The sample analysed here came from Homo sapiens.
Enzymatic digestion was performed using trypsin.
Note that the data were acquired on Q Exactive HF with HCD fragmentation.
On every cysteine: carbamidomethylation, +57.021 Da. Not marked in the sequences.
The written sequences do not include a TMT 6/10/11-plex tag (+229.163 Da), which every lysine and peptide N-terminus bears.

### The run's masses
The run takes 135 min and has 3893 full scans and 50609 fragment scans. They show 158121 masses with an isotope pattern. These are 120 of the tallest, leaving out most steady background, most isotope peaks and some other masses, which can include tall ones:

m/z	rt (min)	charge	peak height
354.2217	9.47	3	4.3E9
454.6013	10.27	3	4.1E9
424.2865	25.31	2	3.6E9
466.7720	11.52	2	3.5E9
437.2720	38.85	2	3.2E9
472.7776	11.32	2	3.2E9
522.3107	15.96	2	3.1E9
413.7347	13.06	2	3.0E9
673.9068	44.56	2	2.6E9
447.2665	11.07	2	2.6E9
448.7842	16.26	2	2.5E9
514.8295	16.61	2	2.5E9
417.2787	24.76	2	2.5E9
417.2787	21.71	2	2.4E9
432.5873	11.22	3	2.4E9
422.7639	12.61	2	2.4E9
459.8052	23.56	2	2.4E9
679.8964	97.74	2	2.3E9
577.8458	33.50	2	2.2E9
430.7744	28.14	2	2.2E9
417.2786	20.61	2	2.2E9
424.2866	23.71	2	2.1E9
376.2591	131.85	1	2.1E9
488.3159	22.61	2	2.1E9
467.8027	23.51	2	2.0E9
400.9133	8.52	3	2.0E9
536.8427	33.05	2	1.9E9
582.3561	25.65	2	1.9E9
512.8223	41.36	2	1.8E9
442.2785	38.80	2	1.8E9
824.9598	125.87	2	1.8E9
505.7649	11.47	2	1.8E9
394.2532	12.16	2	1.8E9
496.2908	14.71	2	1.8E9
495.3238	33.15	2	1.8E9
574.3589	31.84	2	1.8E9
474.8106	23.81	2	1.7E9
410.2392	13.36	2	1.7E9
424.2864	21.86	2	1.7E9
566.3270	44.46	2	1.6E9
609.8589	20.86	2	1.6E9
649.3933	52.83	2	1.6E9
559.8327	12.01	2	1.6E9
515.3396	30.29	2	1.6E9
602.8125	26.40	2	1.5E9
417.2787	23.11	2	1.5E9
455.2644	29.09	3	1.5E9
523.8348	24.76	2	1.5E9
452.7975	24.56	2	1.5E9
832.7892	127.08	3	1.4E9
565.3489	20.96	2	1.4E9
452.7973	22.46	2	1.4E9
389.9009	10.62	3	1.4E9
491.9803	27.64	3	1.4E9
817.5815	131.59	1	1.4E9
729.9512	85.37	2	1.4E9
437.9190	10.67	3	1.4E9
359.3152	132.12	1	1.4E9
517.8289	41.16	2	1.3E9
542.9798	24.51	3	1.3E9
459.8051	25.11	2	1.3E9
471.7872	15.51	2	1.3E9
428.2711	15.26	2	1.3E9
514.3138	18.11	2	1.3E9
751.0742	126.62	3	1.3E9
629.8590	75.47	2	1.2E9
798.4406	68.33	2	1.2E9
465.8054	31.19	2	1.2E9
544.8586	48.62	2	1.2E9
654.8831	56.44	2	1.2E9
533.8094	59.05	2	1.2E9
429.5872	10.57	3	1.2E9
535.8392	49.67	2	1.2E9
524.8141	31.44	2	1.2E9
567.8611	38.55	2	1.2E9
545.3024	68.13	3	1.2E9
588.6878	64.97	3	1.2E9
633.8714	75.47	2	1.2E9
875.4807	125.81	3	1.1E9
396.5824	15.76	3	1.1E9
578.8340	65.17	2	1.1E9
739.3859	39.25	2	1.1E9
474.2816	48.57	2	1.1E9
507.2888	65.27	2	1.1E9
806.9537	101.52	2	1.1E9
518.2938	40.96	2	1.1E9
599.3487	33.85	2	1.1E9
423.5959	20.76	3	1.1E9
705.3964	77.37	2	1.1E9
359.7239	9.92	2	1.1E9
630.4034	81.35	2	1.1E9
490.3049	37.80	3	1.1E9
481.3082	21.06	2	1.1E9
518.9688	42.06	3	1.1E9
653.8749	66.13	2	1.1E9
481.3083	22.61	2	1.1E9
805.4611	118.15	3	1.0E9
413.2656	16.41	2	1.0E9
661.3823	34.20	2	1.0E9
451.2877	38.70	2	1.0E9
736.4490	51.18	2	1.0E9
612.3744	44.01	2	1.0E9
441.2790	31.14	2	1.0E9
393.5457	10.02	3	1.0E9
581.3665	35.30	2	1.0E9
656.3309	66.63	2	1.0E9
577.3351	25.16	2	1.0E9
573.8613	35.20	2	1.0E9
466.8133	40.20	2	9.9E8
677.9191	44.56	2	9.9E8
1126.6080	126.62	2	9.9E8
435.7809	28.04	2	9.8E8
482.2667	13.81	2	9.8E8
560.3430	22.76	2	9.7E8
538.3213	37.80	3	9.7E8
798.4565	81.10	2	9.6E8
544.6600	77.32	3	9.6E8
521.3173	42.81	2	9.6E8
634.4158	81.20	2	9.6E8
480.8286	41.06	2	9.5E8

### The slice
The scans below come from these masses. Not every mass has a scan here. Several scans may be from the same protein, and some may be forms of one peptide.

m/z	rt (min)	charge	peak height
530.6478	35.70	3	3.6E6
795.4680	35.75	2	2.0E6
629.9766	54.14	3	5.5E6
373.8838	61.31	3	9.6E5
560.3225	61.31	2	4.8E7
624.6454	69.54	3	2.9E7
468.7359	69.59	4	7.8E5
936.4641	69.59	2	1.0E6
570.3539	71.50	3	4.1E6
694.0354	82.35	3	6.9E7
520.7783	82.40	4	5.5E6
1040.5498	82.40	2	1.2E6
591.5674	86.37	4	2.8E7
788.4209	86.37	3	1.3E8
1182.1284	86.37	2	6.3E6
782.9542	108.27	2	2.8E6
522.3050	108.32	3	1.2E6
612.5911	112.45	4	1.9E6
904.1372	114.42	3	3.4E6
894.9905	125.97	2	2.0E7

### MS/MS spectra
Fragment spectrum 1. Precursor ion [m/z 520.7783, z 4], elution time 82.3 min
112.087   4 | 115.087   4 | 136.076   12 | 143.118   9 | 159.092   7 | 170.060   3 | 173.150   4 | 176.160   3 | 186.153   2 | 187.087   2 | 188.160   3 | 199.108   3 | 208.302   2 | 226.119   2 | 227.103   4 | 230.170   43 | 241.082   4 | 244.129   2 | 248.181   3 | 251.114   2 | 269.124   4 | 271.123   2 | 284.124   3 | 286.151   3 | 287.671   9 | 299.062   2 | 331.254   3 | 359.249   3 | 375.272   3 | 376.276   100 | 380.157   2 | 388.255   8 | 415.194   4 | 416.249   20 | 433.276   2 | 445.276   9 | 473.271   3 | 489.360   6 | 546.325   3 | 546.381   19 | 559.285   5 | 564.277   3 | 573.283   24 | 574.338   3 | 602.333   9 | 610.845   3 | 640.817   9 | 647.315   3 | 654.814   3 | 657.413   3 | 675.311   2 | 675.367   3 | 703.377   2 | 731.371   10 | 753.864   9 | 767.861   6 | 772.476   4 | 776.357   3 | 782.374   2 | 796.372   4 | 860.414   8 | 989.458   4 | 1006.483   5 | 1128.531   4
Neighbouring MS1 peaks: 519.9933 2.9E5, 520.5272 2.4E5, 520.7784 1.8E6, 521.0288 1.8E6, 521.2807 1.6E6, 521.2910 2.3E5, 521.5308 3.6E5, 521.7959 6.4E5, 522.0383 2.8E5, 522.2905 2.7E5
Proposed peptides:
1) WWEEERYPEGIK (confidence 0.99)
Protein: DNA topoisomerase 1 (TOP1, P11387)
Assignments: y_1 376.276 | whole tag 230.170 | b_6(2+) 573.283 | b_1 416.249 | y_3 546.381 | immonium Y 136.076 | b_3 731.371 | b_2 602.333 | a_1 388.255 | b_4 860.414 | immonium W 159.092 | y_2 489.360 | b_9(2+) 767.861 | internal PE 227.103 | b_10(2+) 796.372 | immonium R-17 112.087 | b_5 989.458 | b_6-17 1128.531 | y_5 772.476 | internal EER 415.194 | a_2 574.338 | y_8(2+) 610.845 | b_6-18(2+) 564.277 | internal PE-28 199.108 | b_7(2+) 654.814 | y_1-17 359.249 | y_9(2+) 675.367 | internal ER 286.151 | y_7(2+) 546.325 | y_4-18 657.413 | internal PEG 284.124 | a_3 703.377

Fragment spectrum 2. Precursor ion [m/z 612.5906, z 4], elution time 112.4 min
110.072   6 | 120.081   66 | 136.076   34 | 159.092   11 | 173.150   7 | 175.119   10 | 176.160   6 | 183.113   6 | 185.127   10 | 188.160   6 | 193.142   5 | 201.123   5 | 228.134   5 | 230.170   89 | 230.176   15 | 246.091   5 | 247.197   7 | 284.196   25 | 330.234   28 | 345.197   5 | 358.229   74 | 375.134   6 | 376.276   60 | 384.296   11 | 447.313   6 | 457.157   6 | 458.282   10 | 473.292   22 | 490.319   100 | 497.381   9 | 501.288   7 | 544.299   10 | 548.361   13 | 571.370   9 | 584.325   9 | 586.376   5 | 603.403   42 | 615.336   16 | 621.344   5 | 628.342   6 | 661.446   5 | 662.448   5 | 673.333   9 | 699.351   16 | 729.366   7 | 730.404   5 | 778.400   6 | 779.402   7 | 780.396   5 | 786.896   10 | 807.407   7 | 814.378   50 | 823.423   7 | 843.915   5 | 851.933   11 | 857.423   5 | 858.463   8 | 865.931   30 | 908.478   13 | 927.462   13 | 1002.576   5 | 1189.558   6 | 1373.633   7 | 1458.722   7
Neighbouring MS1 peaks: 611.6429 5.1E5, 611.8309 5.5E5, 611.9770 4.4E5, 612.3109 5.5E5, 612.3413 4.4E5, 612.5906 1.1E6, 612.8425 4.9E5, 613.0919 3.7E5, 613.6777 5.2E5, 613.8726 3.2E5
Proposed peptides:
1) QPEDDLFDRLNTGILNK selected as M+1 (confidence 0.99)
Protein: DNA topoisomerase 1 (TOP1, P11387)
Assignments: y_2 490.319 | whole tag 230.170 | b_1 358.229 | immonium F 120.081 | y_1 376.276 | b_5 814.378 | y_3 603.403 | b_13(2+) 865.931 | a_1 330.234 | internal GIL 284.196 | y_2-17 473.292 | b_4 699.351 | b_6 927.462 | b_11(2+) 786.896 | b_9(2+) 673.333 | b_3 584.325 | b_8 1189.558 | internal PEDD 457.157 | y_3-17 586.376 | b_13-17(2+) 857.423 | internal LN 228.134

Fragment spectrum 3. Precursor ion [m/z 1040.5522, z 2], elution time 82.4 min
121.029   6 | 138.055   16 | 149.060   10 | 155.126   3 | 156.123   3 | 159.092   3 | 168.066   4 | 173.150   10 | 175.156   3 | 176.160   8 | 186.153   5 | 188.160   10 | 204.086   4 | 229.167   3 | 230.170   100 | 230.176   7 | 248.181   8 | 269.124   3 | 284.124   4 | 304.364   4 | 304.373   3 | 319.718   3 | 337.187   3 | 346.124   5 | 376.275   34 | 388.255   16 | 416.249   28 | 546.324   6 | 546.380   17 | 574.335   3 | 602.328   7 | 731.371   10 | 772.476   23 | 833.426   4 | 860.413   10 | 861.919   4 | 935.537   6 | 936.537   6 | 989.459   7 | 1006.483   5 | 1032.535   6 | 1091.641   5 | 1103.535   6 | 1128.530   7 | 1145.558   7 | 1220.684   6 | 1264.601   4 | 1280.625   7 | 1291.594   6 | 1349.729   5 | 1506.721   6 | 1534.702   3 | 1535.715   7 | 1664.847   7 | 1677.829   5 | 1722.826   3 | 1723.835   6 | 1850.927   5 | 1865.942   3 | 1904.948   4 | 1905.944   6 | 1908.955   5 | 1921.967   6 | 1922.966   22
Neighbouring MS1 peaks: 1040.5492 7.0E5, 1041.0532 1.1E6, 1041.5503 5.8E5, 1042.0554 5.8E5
Same neutral mass as scan 1, in a different charge state and at about the same time. The peaks in common include scan 1's b_2, b_3, b_4, b_5, y_1, y_3, y_5 and y_7(2+).
Proposed peptides:
1) WWEEERYPEGIK (confidence 0.99)
Protein: DNA topoisomerase 1 (TOP1, P11387)
Assignments: whole tag 230.170 | y_1 376.275 | b_1 416.249 | y_5 772.476 | y_3 546.380 | a_1 388.255 | b_3 731.371 | b_4 860.413 | y_11 1664.847 | b_5 989.459 | b_6-17 1128.530 | b_2 602.328 | b_6 1145.558 | y_6 iso1 936.537 | y_6 935.537 | a_9 1506.721 | y_7(2+) 546.324 | y_8 1220.684 | b_7-17 1291.594 | y_7 1091.641 | y_9 1349.729 | internal PEG 284.124 | b_9 1534.702 | a_2 574.335 | immonium W 159.092

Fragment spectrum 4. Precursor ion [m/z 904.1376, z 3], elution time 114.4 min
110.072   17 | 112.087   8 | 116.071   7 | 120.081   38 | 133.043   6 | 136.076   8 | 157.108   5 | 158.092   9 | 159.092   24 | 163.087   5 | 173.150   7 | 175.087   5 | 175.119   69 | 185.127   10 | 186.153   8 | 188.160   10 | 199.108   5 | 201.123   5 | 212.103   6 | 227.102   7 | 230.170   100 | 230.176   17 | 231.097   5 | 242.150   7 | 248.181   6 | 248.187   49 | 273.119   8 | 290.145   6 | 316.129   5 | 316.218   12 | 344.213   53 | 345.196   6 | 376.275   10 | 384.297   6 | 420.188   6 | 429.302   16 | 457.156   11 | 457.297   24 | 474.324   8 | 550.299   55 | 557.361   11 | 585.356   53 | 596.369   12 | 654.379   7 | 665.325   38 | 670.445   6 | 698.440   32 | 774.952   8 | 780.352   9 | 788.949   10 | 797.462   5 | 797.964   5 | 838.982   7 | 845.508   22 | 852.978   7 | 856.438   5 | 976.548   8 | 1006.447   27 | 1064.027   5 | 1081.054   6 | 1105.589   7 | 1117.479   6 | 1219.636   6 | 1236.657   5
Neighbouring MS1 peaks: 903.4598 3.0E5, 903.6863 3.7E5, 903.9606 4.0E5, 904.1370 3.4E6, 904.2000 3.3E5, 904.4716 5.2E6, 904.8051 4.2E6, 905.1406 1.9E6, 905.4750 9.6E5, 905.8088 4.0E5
Proposed peptides:
1) NLQLFMENKQPEDDLFDR (confidence 0.99)
Protein: DNA topoisomerase 1 (TOP1, P11387)
Assignments: whole tag 230.170 | y_1 175.119 | y_4 550.299 | b_1 344.213 | b_3 585.356 | y_5 665.325 | immonium F 120.081 | b_4 698.440 | y_8 1006.447 | b_2 457.297 | b_5 845.508 | a_2 429.302 | a_1 316.218 | a_3 557.361 | internal PEDD 457.156 | b_9(2+) 788.949 | y_1-17 158.092 | y_6 780.352 | b_6 976.548 | y_2-17 273.119 | immonium R-17 112.087 | internal LQ 242.150 | b_10(2+) 852.978 | b_7 1105.589 | internal PE 227.102 | b_14(2+) 1081.054 | b_8 1219.636 | a_4 670.445 | y_2 290.145 | y_9-17 1117.479 | y_3-17 420.188 | internal PE-28 199.108 | y_1-18 157.108

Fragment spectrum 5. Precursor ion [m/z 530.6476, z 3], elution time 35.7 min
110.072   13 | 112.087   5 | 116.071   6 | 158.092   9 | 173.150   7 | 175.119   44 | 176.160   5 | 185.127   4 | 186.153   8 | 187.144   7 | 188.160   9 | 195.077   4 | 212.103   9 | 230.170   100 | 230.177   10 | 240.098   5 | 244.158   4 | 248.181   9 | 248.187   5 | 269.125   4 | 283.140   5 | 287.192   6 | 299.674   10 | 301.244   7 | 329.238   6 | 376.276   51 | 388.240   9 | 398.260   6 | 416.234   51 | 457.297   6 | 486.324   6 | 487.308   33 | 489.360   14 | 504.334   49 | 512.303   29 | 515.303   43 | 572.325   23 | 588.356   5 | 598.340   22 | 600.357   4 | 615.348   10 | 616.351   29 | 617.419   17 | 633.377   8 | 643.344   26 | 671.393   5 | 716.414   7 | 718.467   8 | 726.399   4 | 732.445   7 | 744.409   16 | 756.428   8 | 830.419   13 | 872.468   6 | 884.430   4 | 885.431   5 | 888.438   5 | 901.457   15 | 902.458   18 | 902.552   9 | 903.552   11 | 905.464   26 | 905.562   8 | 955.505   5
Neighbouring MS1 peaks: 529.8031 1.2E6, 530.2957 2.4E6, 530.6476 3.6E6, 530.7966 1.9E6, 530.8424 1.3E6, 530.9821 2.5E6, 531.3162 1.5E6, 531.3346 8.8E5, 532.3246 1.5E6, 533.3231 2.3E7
Proposed peptides:
1) GEVTQQTIQK (confidence 0.99)
Protein: Calcium-responsive transactivator (SS18L1, O75177)
Assignments: whole tag 230.170 | y_1 376.276 | b_2 416.234 | y_2 504.334 | b_3 515.303 | a_3 487.308 | b_4 616.351 | b_4-18 598.340 | y_3 617.419 | b_5 744.409 | a_2 388.240 | y_4 718.467 | a_5 716.414 | y_2-18 486.324 | b_1 287.192 | b_6 872.468 | b_7-18 955.505 | a_4 588.356 | y_2-17(2+) 244.158 | b_5-18 726.399

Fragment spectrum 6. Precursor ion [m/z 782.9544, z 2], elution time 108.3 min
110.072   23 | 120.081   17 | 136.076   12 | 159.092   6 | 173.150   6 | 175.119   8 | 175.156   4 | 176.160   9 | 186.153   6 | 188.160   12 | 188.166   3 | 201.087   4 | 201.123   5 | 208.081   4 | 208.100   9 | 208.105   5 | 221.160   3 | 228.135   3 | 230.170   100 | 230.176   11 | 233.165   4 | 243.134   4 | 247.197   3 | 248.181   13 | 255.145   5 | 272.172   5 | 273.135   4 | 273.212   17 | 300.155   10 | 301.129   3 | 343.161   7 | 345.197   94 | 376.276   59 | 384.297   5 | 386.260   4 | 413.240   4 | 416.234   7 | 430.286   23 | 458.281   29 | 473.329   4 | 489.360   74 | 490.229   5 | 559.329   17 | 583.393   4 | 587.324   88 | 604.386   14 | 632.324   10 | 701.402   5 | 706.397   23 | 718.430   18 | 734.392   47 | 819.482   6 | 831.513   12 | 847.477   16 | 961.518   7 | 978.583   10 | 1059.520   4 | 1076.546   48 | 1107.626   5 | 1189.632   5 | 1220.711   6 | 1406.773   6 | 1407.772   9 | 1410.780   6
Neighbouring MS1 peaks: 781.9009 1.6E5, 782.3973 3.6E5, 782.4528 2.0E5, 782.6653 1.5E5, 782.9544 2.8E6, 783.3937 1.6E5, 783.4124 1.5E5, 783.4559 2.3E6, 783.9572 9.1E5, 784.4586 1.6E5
Proposed peptides:
1) DIEFLNDIK (confidence 0.99)
Protein: tRNA pseudouridine synthase Pus10 (PUS10, Q3MIT2)
Assignments: whole tag 230.170 | b_1 345.197 | b_3 587.324 | y_2 489.360 | y_1 376.276 | b_7 1076.546 | b_4 734.392 | b_2 458.281 | a_2 430.286 | a_4 706.397 | y_4 718.430 | a_3 559.329 | immonium F 120.081 | b_5 847.477 | y_3 604.386 | y_5 831.513 | y_6 978.583 | b_6 961.518 | internal LND 343.161 | y_8 1220.711 | a_5 819.482 | y_7 1107.626 | b_8 1189.632 | y_4-17 701.402 | internal FLND 490.229 | internal IE 243.134 | b_7-17 1059.520 | internal LN 228.135

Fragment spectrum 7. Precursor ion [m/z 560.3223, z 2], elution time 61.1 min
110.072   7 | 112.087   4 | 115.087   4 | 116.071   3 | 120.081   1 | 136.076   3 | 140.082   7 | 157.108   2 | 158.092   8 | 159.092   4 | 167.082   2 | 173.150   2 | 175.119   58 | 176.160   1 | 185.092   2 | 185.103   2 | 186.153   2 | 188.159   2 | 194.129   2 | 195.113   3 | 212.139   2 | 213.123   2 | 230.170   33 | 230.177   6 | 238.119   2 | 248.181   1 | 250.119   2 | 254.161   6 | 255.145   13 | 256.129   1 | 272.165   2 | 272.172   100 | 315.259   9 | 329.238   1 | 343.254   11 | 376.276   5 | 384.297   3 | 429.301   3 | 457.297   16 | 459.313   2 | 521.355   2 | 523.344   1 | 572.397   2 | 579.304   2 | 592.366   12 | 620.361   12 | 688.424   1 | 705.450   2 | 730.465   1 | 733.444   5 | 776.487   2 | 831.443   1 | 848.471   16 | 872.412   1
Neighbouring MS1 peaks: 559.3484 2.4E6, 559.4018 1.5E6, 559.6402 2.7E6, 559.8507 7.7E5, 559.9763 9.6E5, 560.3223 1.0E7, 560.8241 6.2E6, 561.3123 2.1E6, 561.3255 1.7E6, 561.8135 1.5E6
Proposed peptides:
1) LNYLDPR (confidence 0.98)
Protein: DNA topoisomerase 1 (TOP1, P11387) (or a close relative)
Assignments: y_2 272.172 | y_1 175.119 | whole tag 230.170 | b_2 457.297 | b_5 848.471 | y_2-17 255.145 | a_3 592.366 | b_3 620.361 | b_1 343.254 | a_1 315.259 | y_1-17 158.092 | y_2-18 254.161 | b_4 733.444 | immonium R-17 112.087 | immonium Y 136.076 | a_2 429.301 | y_1-18 157.108 | a_4 705.450 | b_5-17 831.443

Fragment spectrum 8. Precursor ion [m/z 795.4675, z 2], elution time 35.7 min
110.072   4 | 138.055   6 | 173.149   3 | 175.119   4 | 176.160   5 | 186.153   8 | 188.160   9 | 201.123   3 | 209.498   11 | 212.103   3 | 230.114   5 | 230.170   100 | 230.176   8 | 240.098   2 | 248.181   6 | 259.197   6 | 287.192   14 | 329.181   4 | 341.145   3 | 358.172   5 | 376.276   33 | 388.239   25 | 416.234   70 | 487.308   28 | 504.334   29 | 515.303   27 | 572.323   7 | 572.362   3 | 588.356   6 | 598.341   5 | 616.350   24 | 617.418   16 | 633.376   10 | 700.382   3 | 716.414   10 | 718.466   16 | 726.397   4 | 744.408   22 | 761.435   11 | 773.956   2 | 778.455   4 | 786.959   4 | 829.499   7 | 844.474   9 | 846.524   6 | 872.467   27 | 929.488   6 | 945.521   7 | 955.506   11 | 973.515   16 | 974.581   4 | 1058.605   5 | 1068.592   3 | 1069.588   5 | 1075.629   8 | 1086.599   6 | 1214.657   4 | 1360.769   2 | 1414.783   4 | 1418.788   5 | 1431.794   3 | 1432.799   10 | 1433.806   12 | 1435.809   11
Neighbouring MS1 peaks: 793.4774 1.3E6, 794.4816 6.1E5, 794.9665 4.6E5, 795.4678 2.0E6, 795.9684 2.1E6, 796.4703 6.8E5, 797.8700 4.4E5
The same neutral mass as scan 5, at another charge and at about the same time. The peaks in common include that scan's b_3, b_4, b_5, b_6, y_1, y_2, y_3 and y_4.
Proposed peptides:
1) GEVTQQTIQK (confidence 0.99)
Protein: Calcium-responsive transactivator (SS18L1, O75177)
Assignments: whole tag 230.170 | b_2 416.234 | y_1 376.276 | y_2 504.334 | a_3 487.308 | b_3 515.303 | b_6 872.467 | a_2 388.239 | b_4 616.350 | b_5 744.408 | y_3 617.418 | b_7 973.515 | y_4 718.466 | b_1 287.192 | b_7-18 955.506 | a_5 716.414 | a_6 844.474 | y_7 1075.629 | a_7 945.521 | y_5-17 829.499 | a_1 259.197 | b_8 1086.599 | y_5 846.524 | a_4 588.356 | internal TQ 230.114 | y_7-17 1058.605 | internal TQQ 358.172 | b_4-18 598.341 | b_9 1214.657 | y_6 974.581 | precursor-17(2+) 786.959 | b_5-18 726.397 | internal VTQ 329.181 | internal TQ-18 212.103 | b_8-18 1068.592 | internal VT 201.123

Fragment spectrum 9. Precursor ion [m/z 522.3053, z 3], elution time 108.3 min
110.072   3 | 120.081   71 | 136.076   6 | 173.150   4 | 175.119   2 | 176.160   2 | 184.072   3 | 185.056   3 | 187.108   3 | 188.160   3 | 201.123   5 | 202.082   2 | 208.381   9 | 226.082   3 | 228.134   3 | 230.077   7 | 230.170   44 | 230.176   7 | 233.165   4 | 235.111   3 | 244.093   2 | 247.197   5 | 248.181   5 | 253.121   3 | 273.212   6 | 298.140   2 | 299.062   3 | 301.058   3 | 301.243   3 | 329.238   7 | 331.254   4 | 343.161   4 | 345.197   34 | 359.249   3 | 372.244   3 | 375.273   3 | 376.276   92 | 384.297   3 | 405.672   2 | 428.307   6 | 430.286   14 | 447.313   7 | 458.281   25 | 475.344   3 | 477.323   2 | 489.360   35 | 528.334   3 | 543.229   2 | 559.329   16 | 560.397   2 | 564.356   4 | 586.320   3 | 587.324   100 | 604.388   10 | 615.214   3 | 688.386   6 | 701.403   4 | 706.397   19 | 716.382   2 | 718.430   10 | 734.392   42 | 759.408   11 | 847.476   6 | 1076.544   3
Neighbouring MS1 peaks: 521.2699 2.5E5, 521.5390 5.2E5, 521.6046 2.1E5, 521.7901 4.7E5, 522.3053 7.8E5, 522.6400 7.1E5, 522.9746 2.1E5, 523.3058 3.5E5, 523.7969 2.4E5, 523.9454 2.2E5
Same neutral mass as scan 6, at another charge and at about the same time. Recurring here: scan 6's b_3, b_4, b_5, b_7, y_1, y_2, y_3 and y_4.
Proposed peptides:
1) DIEFLNDIK (confidence 0.99)
Protein: tRNA pseudouridine synthase Pus10 (PUS10, Q3MIT2)
Assignments: b_3 587.324 | y_1 376.276 | immonium F 120.081 | whole tag 230.170 | b_4 734.392 | y_2 489.360 | b_1 345.197 | b_2 458.281 | a_4 706.397 | a_3 559.329 | a_2 430.286 | y_4 718.430 | y_3 604.388 | internal ND 230.077 | b_5 847.476 | y_4-17 701.403 | internal LND 343.161 | y_1-17 359.249 | b_7 1076.544 | internal LN 228.134 | internal ND-28 202.082 | b_4-18 716.382

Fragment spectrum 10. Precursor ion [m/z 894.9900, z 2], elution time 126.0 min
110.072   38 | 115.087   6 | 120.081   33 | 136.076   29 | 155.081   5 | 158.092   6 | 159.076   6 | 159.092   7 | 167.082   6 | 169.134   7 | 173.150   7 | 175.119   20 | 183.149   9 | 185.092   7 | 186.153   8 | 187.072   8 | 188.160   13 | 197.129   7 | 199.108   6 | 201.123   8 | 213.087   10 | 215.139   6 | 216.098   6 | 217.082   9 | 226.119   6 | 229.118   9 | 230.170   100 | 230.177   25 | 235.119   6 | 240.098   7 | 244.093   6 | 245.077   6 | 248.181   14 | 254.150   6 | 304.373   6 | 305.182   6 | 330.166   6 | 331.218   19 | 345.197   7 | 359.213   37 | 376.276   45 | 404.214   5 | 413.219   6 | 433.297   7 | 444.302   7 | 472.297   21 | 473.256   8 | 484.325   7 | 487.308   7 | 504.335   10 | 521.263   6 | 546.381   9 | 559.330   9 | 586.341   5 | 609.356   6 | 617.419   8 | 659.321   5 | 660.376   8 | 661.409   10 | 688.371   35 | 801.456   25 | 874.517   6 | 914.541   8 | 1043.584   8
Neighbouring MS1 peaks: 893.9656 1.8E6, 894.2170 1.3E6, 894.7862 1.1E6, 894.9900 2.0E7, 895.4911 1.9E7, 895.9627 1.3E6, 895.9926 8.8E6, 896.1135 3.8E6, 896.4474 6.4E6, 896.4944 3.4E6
Proposed peptides: unidentified

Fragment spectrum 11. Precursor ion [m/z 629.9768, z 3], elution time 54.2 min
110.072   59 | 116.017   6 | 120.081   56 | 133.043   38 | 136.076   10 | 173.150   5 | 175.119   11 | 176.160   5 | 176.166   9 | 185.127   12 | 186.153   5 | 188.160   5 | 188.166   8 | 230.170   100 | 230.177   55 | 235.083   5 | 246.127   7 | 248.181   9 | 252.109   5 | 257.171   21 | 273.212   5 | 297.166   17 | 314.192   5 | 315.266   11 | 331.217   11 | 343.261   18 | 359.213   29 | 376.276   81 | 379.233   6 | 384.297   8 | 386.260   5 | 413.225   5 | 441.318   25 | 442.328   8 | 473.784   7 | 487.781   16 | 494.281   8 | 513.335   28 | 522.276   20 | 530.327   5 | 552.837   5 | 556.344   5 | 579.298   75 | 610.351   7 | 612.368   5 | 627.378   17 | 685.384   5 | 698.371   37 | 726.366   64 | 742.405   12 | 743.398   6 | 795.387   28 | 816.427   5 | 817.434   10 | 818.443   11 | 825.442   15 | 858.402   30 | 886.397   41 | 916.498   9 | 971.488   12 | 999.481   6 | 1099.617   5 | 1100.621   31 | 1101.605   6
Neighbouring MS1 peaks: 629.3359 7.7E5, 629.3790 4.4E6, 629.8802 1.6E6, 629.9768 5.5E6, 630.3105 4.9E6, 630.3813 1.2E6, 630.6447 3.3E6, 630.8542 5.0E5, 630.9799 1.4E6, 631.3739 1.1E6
Proposed peptides:
1) EYGFCIM[Oxidation]DNHK (confidence 0.99)
Protein: DNA topoisomerase 1 (TOP1, P11387)
Assignments: whole tag 230.170 | y_1 376.276 | b_3 579.298 | b_4 726.366 | immonium H 110.072 | immonium F 120.081 | b_5 886.397 | immonium C(cam) 133.043 | a_4 698.371 | a_5 858.402 | b_1 359.213 | y_2 513.335 | y_2(2+) 257.171 | b_2 522.276 | y_3 627.378 | y_5-64 825.442 | y_4 742.405 | a_6 971.488 | a_1 331.217 | immonium Y 136.076 | a_2 494.281 | y_3-17 610.351 | b_6 999.481 | internal NH 252.109 | y_3(2+) 314.192

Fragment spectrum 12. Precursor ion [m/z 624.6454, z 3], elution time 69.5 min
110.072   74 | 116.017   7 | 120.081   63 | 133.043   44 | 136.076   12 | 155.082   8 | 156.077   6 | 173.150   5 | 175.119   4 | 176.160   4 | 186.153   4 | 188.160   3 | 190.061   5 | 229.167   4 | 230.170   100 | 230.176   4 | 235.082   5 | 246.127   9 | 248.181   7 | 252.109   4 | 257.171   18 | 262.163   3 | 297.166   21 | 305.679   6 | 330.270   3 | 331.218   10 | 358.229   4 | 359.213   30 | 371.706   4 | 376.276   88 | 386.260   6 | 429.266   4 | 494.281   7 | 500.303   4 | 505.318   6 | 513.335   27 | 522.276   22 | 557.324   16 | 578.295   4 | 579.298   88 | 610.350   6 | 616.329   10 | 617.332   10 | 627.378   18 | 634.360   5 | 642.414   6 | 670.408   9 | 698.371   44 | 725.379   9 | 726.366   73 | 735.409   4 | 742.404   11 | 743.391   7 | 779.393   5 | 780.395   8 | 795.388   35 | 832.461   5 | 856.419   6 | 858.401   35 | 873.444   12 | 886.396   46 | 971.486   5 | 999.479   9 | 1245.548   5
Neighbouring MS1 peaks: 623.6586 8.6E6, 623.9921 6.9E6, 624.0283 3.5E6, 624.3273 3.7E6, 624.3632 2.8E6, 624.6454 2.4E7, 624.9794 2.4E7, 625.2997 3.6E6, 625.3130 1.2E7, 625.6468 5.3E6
Against scan 11, this peptide measures about 15.99 Da lighter. The peaks in common include that scan's b_4, b_5, b_6, y_1, y_2, y_2(2+), y_3 and y_4.
Proposed peptides:
1) EYGFCIMDNHK (confidence 0.99)
Protein: DNA topoisomerase 1 (TOP1, P11387)
Assignments: whole tag 230.170 | b_3 579.298 | y_1 376.276 | immonium H 110.072 | b_4 726.366 | immonium F 120.081 | b_5 886.396 | a_4 698.371 | immonium C(cam) 133.043 | a_5 858.401 | b_1 359.213 | y_2 513.335 | b_2 522.276 | y_3 627.378 | y_2(2+) 257.171 | y_5 873.444 | immonium Y 136.076 | y_4 742.404 | a_1 331.218 | b_6 999.479 | y_4-17 725.379 | a_2 494.281 | y_3-17(2+) 305.679 | y_5-17 856.419 | y_3-17 610.350 | a_6 971.486 | b_8 1245.548 | internal NH 252.109 | y_4(2+) 371.706

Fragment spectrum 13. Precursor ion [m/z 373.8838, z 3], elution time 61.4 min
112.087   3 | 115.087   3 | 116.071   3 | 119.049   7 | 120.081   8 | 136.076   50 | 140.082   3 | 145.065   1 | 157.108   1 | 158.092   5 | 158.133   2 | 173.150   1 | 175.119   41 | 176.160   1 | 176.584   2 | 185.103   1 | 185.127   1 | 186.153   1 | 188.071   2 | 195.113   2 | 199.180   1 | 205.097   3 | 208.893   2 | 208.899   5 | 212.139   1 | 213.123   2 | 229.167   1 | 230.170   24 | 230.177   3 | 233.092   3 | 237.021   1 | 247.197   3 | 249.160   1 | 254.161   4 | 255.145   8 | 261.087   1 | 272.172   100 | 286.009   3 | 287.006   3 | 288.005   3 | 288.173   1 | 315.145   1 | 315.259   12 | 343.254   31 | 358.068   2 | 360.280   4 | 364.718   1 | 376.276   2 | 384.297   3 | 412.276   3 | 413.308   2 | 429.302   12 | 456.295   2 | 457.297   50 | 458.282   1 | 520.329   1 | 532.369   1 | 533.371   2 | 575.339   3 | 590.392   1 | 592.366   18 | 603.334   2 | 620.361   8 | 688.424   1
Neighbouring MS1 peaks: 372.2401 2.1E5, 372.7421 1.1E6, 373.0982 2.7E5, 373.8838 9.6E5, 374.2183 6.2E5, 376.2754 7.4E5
Same neutral mass as scan 7, at another charge and at about the same time. Recurring here: scan 7's b_1, b_2, b_3, y_1 and y_2.
Proposed peptides:
1) LNYLDPR (confidence 0.90)
Protein: DNA topoisomerase 1 (TOP1, P11387) (or a close relative)
Assignments: y_2 272.172 | b_2 457.297 | immonium Y 136.076 | y_1 175.119 | b_1 343.254 | whole tag 230.170 | a_3 592.366 | a_1 315.259 | a_2 429.302 | y_2-17 255.145 | b_3 620.361 | y_1-17 158.092 | y_2-18 254.161 | immonium R-17 112.087 | b_3-17 603.334 | y_1-18 157.108

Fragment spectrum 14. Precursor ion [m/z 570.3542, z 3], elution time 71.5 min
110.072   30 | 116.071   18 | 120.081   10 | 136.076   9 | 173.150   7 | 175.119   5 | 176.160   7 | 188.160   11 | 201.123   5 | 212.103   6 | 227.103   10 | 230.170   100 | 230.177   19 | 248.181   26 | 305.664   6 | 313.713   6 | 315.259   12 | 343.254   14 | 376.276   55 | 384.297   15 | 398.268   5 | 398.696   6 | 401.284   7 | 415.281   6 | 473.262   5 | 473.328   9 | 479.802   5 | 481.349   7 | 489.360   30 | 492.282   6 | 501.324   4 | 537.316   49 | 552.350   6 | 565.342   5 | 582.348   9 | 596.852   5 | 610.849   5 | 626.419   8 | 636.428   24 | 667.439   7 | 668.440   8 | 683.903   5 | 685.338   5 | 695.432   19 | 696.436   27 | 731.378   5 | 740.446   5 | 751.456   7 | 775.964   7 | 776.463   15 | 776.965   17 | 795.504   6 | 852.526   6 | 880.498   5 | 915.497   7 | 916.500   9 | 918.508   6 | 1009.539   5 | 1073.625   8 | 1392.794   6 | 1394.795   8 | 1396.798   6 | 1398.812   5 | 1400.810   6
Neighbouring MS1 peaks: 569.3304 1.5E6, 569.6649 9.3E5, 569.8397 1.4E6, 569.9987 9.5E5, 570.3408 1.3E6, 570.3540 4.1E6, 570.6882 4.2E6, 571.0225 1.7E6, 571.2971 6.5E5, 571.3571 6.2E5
Proposed peptides:
1) IKEEDFLK (confidence 0.99)
Protein: tRNA pseudouridine synthase Pus10 (PUS10, Q3MIT2)
Assignments: whole tag 230.170 | y_1 376.276 | b_5(2+) 537.316 | y_2 489.360 | y_3 636.428 | b_1 343.254 | a_1 315.259 | immonium F 120.081 | b_5 1073.625 | y_4 751.456 | b_3(2+) 415.281 | y_7(2+) 683.903 | y_5 880.498 | b_4(2+) 479.802 | y_6 1009.539 | internal KEED 731.378 | b_6(2+) 610.849

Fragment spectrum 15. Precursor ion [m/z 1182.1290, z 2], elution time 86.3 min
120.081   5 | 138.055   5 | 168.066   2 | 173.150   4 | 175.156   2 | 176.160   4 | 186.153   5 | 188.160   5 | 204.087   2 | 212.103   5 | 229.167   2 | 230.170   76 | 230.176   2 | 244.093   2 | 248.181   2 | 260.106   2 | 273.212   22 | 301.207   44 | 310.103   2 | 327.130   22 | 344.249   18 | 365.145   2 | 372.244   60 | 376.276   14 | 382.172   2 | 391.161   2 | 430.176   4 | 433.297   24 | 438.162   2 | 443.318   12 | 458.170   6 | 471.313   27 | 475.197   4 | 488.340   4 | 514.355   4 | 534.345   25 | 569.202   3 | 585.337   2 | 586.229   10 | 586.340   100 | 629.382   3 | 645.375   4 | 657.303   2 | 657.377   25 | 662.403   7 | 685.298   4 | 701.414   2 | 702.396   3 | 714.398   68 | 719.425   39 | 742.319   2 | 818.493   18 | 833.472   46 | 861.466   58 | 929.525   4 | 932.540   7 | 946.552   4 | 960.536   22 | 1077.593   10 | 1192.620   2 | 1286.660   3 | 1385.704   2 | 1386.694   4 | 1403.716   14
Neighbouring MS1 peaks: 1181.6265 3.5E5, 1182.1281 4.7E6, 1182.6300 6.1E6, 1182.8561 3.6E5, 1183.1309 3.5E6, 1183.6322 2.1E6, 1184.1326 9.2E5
Proposed peptides:
1) AAVDAGFVPNDMQVGQTGK (confidence 0.99)
Protein: Electron transfer flavoprotein subunit alpha, mitochondrial (ETFA, P13804)
Assignments: b_4 586.340 | whole tag 230.170 | b_6 714.398 | b_2 372.244 | b_7 861.466 | a_7 833.472 | b_1 301.207 | y_5 719.425 | b_3 471.313 | b_5 657.377 | y_3 534.345 | y_2 433.297 | internal PND 327.130 | b_8 960.536 | a_1 273.212 | a_2 344.249 | y_6 818.493 | y_1 376.276 | y_11 1403.716 | a_3 443.318 | internal PNDMQ 586.229 | y_8 1077.593 | y_4 662.403 | a_8 932.540 | internal PNDM 458.170 | immonium F 120.081 | internal PN 212.103 | internal PNDMQV 685.298 | y_7 946.552 | y_4-17 645.375 | y_7-17 929.525 | y_11-17 1386.694 | a_5 629.382 | b_11 1286.660 | y_5-17 702.396 | internal MQ 260.106 | y_9 1192.620 | y_11-18 1385.704 | internal DAGF 391.161 | internal DAG 244.093 | y_5-18 701.414

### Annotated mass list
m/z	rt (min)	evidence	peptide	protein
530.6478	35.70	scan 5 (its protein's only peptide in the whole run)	GEVTQQTIQK	SS18L1 (rests on one peptide)
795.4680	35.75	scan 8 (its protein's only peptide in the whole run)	GEVTQQTIQK	SS18L1 (rests on one peptide)
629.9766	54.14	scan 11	EYGFCIM[Oxidation]DNHK	TOP1
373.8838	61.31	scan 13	LNYLDPR	TOP1 (or a close relative)
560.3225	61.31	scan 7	LNYLDPR	TOP1 (or a close relative)
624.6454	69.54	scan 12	EYGFCIMDNHK	TOP1
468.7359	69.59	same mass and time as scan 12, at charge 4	EYGFCIMDNHK	TOP1
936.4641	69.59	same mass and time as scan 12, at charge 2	EYGFCIMDNHK	TOP1
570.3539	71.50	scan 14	IKEEDFLK	PUS10
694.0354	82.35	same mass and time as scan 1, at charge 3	WWEEERYPEGIK	TOP1
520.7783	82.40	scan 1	WWEEERYPEGIK	TOP1
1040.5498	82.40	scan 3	WWEEERYPEGIK	TOP1
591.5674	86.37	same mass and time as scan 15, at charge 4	AAVDAGFVPNDMQVGQTGK	ETFA
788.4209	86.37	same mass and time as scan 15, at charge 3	AAVDAGFVPNDMQVGQTGK	ETFA
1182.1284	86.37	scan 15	AAVDAGFVPNDMQVGQTGK	ETFA
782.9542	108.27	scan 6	DIEFLNDIK	PUS10
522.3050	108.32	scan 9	DIEFLNDIK	PUS10
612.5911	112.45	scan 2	QPEDDLFDRLNTGILNK selected as M+1	TOP1
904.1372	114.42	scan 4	NLQLFMENKQPEDDLFDR	TOP1
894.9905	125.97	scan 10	unknown	-

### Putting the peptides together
- Scans 1, 2, 3, 4, 7, 11, 12 and 13: 5 peptides of DNA topoisomerase 1 (TOP1, P11387). These scans cover residues 205-216, 337-347, 550-575 and 721-727 of its 765 residues. 1 of the peptides could also come from a close relative.
- Scans 6, 9 and 14: 2 peptides of tRNA pseudouridine synthase Pus10 (PUS10, Q3MIT2). These scans cover residues 256-263 and 428-436 of its 529 residues.